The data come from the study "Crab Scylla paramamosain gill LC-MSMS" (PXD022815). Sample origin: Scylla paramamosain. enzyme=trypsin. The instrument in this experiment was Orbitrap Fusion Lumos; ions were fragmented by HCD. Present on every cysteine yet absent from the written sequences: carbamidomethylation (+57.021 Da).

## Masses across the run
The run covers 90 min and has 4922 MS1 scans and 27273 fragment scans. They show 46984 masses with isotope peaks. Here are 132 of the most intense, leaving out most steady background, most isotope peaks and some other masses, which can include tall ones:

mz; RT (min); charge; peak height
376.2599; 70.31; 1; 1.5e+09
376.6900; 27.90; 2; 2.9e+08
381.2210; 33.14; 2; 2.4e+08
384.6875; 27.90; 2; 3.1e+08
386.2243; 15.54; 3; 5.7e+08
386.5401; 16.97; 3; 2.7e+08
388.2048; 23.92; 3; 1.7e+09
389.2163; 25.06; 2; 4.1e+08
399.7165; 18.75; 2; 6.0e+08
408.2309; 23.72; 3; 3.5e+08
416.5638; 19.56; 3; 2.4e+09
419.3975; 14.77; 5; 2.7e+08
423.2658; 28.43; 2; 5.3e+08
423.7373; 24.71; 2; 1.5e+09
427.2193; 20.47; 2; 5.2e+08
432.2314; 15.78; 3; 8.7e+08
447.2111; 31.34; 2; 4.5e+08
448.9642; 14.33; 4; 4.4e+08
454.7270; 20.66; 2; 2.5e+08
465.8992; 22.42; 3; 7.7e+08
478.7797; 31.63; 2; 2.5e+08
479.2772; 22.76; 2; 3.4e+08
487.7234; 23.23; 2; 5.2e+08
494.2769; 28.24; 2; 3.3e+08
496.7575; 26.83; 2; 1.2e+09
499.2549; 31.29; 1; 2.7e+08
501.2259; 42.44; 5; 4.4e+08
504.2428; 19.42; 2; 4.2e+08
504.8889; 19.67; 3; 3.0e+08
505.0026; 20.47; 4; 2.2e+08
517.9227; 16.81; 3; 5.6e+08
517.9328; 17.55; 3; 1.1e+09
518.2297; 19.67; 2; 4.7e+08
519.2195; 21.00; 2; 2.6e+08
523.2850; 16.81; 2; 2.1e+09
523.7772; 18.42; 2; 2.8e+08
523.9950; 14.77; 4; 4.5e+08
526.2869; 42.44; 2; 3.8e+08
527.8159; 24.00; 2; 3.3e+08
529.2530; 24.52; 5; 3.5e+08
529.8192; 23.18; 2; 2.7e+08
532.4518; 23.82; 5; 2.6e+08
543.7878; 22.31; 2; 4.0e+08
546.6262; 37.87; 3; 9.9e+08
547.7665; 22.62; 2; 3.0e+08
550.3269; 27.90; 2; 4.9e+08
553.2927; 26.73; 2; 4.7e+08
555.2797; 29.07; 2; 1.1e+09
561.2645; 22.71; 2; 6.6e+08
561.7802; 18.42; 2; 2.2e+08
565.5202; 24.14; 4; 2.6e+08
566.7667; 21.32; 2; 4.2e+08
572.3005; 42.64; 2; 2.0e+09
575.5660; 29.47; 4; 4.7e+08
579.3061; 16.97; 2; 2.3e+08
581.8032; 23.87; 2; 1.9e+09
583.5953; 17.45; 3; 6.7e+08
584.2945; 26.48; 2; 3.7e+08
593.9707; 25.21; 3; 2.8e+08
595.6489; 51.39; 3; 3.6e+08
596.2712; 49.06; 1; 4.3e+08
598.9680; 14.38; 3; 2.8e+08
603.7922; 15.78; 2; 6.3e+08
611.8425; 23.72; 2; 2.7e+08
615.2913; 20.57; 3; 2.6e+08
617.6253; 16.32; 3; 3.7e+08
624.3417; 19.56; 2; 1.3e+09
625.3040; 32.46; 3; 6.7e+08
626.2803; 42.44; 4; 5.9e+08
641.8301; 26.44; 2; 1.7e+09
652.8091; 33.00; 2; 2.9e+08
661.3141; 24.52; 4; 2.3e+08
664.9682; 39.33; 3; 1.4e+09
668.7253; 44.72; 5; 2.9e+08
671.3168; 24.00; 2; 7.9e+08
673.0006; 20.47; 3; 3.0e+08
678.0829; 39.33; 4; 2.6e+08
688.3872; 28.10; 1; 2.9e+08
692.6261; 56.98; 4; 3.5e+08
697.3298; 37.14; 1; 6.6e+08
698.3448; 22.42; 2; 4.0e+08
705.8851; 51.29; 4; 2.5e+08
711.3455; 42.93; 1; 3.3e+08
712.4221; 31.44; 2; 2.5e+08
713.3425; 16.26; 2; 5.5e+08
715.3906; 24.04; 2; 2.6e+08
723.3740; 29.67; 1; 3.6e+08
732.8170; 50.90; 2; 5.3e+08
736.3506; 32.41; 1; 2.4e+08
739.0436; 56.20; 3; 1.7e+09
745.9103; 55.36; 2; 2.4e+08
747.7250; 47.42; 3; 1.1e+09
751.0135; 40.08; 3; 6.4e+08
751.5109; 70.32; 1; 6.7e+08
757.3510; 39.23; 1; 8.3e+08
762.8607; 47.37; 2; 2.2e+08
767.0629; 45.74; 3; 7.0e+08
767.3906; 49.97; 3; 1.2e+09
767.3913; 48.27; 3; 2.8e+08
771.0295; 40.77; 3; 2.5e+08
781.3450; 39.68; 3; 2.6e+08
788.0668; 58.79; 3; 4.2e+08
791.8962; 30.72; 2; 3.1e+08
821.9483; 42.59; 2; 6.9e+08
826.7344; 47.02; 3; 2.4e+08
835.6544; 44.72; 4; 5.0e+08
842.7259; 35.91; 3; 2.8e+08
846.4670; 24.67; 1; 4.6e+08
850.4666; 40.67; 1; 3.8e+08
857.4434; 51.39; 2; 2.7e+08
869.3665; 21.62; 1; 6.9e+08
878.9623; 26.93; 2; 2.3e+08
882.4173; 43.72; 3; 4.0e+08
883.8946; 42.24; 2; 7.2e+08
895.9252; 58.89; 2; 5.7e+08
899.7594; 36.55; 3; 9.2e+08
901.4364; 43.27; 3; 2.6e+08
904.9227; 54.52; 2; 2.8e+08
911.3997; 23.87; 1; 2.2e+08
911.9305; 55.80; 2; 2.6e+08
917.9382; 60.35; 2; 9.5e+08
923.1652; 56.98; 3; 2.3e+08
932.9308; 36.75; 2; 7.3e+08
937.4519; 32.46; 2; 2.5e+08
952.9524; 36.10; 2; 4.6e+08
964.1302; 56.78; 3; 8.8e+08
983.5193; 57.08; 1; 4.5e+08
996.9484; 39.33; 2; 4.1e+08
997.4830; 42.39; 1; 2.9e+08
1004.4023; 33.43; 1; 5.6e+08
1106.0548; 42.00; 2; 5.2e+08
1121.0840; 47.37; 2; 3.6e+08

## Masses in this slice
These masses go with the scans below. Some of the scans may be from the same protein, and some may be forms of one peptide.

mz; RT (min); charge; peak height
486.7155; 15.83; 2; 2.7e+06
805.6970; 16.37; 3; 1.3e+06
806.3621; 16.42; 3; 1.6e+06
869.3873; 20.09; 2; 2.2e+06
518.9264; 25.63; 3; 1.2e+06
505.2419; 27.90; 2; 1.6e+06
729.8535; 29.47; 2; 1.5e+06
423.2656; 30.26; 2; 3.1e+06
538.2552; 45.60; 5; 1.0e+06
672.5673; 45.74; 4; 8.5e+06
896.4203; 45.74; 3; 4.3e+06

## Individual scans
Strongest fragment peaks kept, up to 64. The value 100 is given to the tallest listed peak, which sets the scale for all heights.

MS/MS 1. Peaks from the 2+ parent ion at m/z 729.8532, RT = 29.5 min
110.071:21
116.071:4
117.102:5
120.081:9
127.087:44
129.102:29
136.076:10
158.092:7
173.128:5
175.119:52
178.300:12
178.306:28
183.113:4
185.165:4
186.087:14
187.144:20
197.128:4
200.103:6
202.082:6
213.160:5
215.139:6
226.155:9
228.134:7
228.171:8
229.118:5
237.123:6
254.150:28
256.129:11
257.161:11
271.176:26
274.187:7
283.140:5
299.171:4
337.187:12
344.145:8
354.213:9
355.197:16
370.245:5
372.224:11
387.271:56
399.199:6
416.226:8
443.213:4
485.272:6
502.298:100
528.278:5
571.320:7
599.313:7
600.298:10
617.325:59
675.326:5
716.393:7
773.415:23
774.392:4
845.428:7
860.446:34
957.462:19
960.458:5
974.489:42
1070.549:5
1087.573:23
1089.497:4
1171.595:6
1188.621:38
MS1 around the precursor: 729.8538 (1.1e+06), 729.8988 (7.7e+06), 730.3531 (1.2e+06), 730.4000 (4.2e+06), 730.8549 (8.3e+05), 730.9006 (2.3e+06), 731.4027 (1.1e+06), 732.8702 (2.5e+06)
Likeliest peptide: ANLAEDAVCVPGSR
Reliability: 0.90
Peak identities:
ion	m/z
a2	158.092
y1	175.119
b2	186.087
a3	271.176
b3	299.171
y4-NH3	399.199
y4	416.226
y6	675.326
y7	774.392
y8	845.428
y9	960.458
y10	1089.497

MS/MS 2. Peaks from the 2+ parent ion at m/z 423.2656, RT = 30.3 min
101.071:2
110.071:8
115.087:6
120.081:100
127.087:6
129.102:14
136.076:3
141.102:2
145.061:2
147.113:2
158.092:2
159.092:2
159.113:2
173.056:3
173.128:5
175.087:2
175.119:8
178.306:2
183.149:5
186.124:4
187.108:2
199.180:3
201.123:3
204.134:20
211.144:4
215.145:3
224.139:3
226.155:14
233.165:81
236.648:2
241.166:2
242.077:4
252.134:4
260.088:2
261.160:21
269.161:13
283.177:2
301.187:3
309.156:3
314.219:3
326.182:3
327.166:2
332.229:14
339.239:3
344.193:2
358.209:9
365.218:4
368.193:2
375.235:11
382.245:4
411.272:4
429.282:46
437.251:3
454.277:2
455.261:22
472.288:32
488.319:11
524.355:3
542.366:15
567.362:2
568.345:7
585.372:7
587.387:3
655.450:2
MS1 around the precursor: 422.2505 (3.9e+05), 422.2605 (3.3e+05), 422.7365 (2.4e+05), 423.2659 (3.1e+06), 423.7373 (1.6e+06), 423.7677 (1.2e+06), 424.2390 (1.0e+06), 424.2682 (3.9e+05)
Likeliest peptide: FLLPLSR
Reliability: 0.85
Peak identities:
ion	m/z
F immonium	120.081
y1-NH3	158.092
int(LS-CO)	173.128
y1	175.119
int(LP-CO)	183.149
int(LS)	201.123
int(LP)	211.144
a2	233.165
y4²⁺	236.648
b2	261.160
y3-NH3	358.209
y3	375.235
y4-H2O	454.277
y4-NH3	455.261
y4	472.288
y5-H2O	567.362
y5-NH3	568.345
y5	585.372

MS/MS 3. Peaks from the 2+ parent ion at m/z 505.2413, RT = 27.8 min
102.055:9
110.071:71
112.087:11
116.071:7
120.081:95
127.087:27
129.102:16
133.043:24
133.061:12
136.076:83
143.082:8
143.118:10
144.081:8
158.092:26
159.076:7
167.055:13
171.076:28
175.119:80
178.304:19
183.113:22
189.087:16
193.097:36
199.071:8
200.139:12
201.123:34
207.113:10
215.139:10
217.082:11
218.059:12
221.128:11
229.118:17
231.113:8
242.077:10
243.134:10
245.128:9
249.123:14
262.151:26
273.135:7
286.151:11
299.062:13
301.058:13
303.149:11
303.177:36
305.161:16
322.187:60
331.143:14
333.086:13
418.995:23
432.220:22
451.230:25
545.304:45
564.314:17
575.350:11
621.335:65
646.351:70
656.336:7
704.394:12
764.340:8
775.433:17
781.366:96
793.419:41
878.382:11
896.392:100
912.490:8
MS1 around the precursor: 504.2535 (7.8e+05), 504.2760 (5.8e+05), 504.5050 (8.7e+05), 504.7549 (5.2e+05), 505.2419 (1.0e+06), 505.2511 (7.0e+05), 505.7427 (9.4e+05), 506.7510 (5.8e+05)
Likeliest peptide: IDCGLEFR
Reliability: 0.99
Peak identities:
ion	m/z
E immonium	102.055
R-NH3 immonium	112.087
F immonium	120.081
C(cam) immonium	133.043
y1-NH3	158.092
y1	175.119
a2	201.123
int(LE-CO)	215.139
int(CG)	218.059
b2	229.118
int(LE)	243.134
y2-NH3	305.161
y2	322.187
int(CGL)	331.143
int(DCG)	333.086
y3	451.230
y4	564.314
y5	621.335
y6-NH3	764.340
y6	781.366
y7-H2O	878.382
y7	896.392

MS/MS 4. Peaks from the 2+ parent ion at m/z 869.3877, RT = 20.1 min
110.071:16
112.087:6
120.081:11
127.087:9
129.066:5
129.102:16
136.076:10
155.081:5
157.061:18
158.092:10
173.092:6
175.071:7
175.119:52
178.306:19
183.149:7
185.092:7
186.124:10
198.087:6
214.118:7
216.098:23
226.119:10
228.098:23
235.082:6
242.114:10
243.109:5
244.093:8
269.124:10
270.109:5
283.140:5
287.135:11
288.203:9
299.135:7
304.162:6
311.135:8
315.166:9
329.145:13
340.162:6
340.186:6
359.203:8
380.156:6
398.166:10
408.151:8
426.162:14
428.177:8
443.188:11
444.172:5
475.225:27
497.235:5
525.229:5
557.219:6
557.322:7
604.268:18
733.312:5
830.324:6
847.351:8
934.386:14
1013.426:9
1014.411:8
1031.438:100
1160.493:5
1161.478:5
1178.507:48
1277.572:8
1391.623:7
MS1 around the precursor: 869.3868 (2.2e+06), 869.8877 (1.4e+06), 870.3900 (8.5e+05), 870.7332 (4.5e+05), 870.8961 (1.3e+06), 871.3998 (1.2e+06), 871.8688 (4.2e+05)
Likeliest peptide: SSATNVFPSNEEGNER
Reliability: 0.99
Peak identities:
ion	m/z
R-NH3 immonium	112.087
F immonium	120.081
int(AT-H2O)	155.081
b2-H2O	157.061
y1-NH3	158.092
int(AT)	173.092
b2	175.071
y1	175.119
int(PS)	185.092
int(NV-CO)	186.124
int(TN-H2O)	198.087
int(NV)	214.118
int(TN)	216.098
b3-H2O	228.098
int(NE)	244.093
y2-NH3	287.135
int(PSN)	299.135
y2	304.162
int(TNV)	315.166
b4-H2O	329.145
int(PSNE)	428.177
b5-H2O	443.188
b5-NH3	444.172
y4	475.225
int(PSNEE)	557.219
y5	604.268
y6	733.312
y7-NH3	830.324
y7	847.351
y8	934.386
y9-H2O	1013.426
y9-NH3	1014.411
y9	1031.438
y10-H2O	1160.493
y10-NH3	1161.478
y10	1178.507
y11	1277.572
y12	1391.623

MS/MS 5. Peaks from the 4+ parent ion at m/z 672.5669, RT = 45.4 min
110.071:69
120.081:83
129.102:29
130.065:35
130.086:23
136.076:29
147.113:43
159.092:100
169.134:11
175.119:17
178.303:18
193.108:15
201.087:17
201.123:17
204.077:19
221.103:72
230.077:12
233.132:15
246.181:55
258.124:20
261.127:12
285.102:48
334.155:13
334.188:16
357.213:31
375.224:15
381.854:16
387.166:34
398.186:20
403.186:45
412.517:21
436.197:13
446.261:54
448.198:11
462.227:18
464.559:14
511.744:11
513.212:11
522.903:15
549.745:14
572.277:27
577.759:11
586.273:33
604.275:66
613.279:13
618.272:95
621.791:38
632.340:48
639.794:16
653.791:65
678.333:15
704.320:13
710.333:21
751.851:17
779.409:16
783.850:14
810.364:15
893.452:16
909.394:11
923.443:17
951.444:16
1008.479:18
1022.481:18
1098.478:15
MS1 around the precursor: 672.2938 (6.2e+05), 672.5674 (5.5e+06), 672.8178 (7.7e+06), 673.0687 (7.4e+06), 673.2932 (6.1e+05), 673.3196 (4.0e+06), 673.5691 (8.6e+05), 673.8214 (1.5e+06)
Likeliest peptide: M[Oxidation]HIDENRWHAIM[Oxidation]IDNFWAEVK
Reliability: 0.99
Peak identities:
ion	m/z
H immonium	110.071
F immonium	120.081
y1-H2O	129.102
y1-NH3	130.086
y1	147.113
W immonium	159.092
int(AE)	201.087
b2-CH4SO	221.103
int(DN)	230.077
int(IM[Oxidation]-CO)	233.132
y2	246.181
int(WA)	258.124
int(IM[Oxidation])	261.127
b2	285.102
int(FW)	334.155
b3-CH4SO	334.188
y3-H2O	357.213
y3	375.224
int(WAE)	387.166
b3	398.186
b9³⁺	412.517
b10³⁺	436.197
y4	446.261
int(NFW)	448.198
b4	513.212
b12³⁺	522.903
b8²⁺	549.745
int(ENRW)	586.273
b9²⁺	618.272
y5	632.340
b10²⁺	653.791
b11²⁺	710.333
y6	779.409
b12²⁺	783.850
y7	893.452
y8	1008.479
b8	1098.478

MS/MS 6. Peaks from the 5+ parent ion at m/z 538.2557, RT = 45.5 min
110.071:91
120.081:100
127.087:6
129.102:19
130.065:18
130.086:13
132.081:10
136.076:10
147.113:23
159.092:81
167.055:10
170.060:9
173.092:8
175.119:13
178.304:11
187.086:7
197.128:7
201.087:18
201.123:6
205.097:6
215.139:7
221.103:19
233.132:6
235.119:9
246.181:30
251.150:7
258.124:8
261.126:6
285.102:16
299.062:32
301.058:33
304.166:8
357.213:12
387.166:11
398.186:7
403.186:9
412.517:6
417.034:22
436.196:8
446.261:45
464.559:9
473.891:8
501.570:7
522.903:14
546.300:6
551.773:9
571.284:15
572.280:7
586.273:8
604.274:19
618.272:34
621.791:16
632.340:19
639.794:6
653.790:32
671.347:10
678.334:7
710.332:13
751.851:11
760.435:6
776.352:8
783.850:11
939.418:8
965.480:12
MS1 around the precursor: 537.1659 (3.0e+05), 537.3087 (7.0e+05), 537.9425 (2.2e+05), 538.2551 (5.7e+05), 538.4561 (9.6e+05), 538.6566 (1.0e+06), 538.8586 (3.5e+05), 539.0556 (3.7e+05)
Same neutral mass as scan 5, in a different charge state and at about the same time. The peaks in common include scan 5's b10³⁺, b11²⁺, b12²⁺, b12³⁺, y1, y2, y4 and y5.
Likeliest peptide: M[Oxidation]HIDENRWHAIM[Oxidation]IDNFWAEVK
Reliability: 0.99
Peak identities:
ion	m/z
H immonium	110.071
F immonium	120.081
y1-H2O	129.102
y1-NH3	130.086
y1	147.113
W immonium	159.092
int(AE-CO)	173.092
int(AE)	201.087
b2-CH4SO	221.103
int(IM[Oxidation]-CO)	233.132
y2	246.181
int(HI)	251.150
int(WA)	258.124
int(IM[Oxidation])	261.126
b2	285.102
y3-H2O	357.213
int(WAE)	387.166
b3	398.186
b9³⁺	412.517
b10³⁺	436.196
y4	446.261
b11³⁺	473.891
b12³⁺	522.903
int(ENRW)	586.273
b9²⁺	618.272
y5	632.340
b10²⁺	653.790
b11²⁺	710.332
b12²⁺	783.850

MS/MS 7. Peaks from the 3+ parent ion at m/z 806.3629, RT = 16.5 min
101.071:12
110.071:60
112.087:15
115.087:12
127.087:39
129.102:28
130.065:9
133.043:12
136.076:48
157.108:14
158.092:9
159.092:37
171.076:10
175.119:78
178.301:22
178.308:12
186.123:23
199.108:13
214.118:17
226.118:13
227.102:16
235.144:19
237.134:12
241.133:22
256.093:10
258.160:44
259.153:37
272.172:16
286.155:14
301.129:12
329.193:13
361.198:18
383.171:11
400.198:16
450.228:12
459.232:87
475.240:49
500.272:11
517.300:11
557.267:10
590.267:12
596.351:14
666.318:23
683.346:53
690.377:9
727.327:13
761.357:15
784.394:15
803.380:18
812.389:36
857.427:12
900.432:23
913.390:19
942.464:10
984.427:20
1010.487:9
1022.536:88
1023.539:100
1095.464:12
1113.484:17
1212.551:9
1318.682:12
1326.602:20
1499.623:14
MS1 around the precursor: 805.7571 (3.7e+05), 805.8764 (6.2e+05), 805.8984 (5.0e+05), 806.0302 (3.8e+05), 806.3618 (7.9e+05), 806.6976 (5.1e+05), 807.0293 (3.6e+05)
Likeliest peptide: RPQVSDEPECQGDPSTDRWR with an M+2 precursor
Reliability: 0.85
Peak identities:
ion	m/z
Q immonium	101.071
R-NH3 immonium	112.087
C(cam) immonium	133.043
y1-H2O	157.108
y1-NH3	158.092
W immonium	159.092
y1	175.119
b2-NH3	237.134
y3²⁺	259.153
y2	361.198
y7-H2O²⁺	450.228
y7²⁺	459.232
y3-NH3	500.272
y3	517.300
int(PSTDR)	557.267
b6-NH3	666.318
b6	683.346
a7	784.394
y6-NH3	803.380
b7	812.389
y7-NH3	900.432

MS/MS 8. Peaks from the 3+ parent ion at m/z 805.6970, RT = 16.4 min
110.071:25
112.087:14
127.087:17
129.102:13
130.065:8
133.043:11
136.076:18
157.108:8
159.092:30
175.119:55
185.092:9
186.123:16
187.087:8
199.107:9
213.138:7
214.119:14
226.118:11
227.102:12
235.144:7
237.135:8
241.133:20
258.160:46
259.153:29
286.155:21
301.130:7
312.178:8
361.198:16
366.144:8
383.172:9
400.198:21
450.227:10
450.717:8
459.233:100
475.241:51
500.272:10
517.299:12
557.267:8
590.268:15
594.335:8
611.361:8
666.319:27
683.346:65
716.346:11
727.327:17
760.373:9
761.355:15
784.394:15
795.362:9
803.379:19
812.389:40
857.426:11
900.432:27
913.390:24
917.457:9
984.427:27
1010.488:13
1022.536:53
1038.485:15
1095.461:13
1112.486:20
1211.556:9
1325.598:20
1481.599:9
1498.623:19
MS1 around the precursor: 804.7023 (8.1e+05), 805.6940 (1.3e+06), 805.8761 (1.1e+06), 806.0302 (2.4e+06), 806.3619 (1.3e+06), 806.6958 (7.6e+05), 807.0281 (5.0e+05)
Likeliest peptide: RPQVSDEPECQGDPSTDRWR
Reliability: 0.90
Peak identities:
ion	m/z
R-NH3 immonium	112.087
C(cam) immonium	133.043
y1-H2O	157.108
W immonium	159.092
y1	175.119
int(PS)	185.092
int(EP-CO)	199.107
int(PQ)	226.118
int(EP)	227.102
b2-NH3	237.135
y3²⁺	259.153
y2	361.198
y7-H2O²⁺	450.227
y7-NH3²⁺	450.717
y7²⁺	459.233
y3-NH3	500.272
y3	517.299
int(PSTDR)	557.267
b6-NH3	666.319
b6	683.346
y5-NH3	716.346
a7	784.394
b7-NH3	795.362
y6-NH3	803.379
b7	812.389
y7-NH3	900.432
y7	917.457
a9	1010.488
b9	1038.485
b13-NH3	1481.599
b13	1498.623

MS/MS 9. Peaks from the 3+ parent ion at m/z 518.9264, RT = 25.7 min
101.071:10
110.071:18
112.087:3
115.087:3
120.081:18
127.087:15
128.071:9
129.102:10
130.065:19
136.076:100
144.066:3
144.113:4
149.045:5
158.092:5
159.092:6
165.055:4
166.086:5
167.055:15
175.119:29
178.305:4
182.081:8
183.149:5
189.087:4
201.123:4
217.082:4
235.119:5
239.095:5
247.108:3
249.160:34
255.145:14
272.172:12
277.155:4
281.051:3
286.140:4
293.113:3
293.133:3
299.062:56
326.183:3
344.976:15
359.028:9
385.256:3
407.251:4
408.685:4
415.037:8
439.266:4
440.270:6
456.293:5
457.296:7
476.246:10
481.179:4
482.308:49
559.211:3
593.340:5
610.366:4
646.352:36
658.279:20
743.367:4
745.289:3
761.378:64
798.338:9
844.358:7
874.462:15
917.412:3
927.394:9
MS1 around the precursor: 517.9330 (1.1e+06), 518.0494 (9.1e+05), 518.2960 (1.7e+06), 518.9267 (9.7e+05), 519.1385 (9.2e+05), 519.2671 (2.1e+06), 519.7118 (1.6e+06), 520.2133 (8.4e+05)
Likeliest peptide: VGDRDDWTQPLPR
Reliability: 0.99
Peak identities:
ion	m/z
Q immonium	101.071
R-NH3 immonium	112.087
a2	129.102
y1-NH3	158.092
W immonium	159.092
y1	175.119
y2-NH3	255.145
y2	272.172
y3	385.256
y4	482.308
y5-NH3	593.340
y5	610.366
b6	658.279
b7	844.358
b8-H2O	927.394
Likely interfering peptide: YLDGLTAER [z=2] - b2 277.155, y4 476.246, y6 646.352, y7 761.378, y8 874.462

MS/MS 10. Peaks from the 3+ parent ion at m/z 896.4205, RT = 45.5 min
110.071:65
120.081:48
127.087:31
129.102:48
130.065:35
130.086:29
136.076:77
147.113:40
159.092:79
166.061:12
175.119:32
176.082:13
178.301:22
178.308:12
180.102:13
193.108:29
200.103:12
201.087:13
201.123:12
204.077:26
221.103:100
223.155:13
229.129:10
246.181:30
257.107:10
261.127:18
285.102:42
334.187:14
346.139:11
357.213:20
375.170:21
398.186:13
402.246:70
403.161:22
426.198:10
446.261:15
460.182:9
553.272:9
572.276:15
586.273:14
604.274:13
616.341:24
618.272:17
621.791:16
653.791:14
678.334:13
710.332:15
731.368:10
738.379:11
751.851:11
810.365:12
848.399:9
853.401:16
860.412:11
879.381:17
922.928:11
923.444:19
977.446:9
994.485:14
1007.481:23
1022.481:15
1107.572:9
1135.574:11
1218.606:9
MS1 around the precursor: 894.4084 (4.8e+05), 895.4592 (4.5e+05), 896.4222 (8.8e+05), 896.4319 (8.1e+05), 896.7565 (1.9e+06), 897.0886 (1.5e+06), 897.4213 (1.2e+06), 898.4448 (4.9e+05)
The same neutral mass as scan 5, at another charge and at about the same time. The peaks in common include that scan's b2, b3, b9²⁺, b10²⁺, b11²⁺, y1, y2 and y4.
Likeliest peptide: M[Oxidation]HIDENRWHAIM[Oxidation]IDNFWAEVK
Reliability: 0.90
Peak identities:
ion	m/z
H immonium	110.071
F immonium	120.081
y1-H2O	129.102
y1-NH3	130.086
y1	147.113
W immonium	159.092
b2-CH4SO	221.103
y2	246.181
b4²⁺	257.107
b2	285.102
b3-CH4SO	334.187
y3-H2O	357.213
b3	398.186
y4	446.261
int(ENRW)	586.273
b9²⁺	618.272
b10²⁺	653.791
b11²⁺	710.332
b7-CH4SO	848.399

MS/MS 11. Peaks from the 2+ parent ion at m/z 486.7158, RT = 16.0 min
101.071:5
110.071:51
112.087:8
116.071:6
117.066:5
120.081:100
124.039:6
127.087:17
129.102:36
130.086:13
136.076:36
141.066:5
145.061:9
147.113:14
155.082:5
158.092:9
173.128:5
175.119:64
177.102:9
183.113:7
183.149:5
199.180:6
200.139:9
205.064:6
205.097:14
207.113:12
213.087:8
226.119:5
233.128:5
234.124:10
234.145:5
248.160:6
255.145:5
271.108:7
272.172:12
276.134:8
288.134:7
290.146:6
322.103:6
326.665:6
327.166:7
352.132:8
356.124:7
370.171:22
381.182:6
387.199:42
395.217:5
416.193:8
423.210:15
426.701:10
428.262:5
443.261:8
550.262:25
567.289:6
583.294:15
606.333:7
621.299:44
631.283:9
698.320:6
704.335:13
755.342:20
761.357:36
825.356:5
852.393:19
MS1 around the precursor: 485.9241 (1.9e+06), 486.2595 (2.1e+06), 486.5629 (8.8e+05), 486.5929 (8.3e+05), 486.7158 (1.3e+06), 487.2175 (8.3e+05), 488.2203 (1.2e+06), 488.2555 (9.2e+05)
Likeliest peptide: FGM[Oxidation]AYPDR
Reliability: 0.99
Peak identities:
ion	m/z
R-NH3 immonium	112.087
F immonium	120.081
Y immonium	136.076
y1-NH3	158.092
y1	175.119
a2	177.102
int(GM[Oxidation])	205.064
b2	205.097
int(PD)	213.087
b3-CH4SO	288.134
y2	290.146
b3	352.132
y3-NH3	370.171
y3	387.199
y4	550.262
y5	621.299
y6-CH4SO	704.335
y7-CH4SO	761.357
y7	825.356

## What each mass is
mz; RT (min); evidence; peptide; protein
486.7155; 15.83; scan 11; FGM[Oxidation]AYPDR; N-myc downstream regulated (A0AAW0UAY8)
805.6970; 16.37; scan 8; RPQVSDEPECQGDPSTDRWR; Uncharacterized protein (A0AAW0TY24)
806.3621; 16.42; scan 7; RPQVSDEPECQGDPSTDRWR with an M+2 precursor; Uncharacterized protein (A0AAW0TY24)
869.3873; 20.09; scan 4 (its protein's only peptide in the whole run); SSATNVFPSNEEGNER; PCI domain-containing protein (A0AAW0T6E4) (rests on one peptide)
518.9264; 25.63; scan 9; VGDRDDWTQPLPR; RNA helicase (A0AAW0SWR5)
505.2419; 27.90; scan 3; IDCGLEFR; Uncharacterized protein (A0AAW0TY24)
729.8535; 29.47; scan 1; ANLAEDAVCVPGSR; Uncharacterized protein (A0AAW0TY24)
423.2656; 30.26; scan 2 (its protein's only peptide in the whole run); FLLPLSR; Uncharacterized protein (A0AAW0TMJ1) (rests on one peptide)
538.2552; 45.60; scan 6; M[Oxidation]HIDENRWHAIM[Oxidation]IDNFWAEVK; Tyrosinase copper-binding domain-containing protein (A0AAW0UCQ1)
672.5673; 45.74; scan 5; M[Oxidation]HIDENRWHAIM[Oxidation]IDNFWAEVK; Tyrosinase copper-binding domain-containing protein (A0AAW0UCQ1)
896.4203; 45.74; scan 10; M[Oxidation]HIDENRWHAIM[Oxidation]IDNFWAEVK; Tyrosinase copper-binding domain-containing protein (A0AAW0UCQ1)

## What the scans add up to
- Scans 1, 3, 7 and 8: 3 peptides of Uncharacterized protein (O3P69_014824, A0AAW0TY24). These scans cover residues 922-935, 1093-1112 and 1721-1728 of its 2232 residues.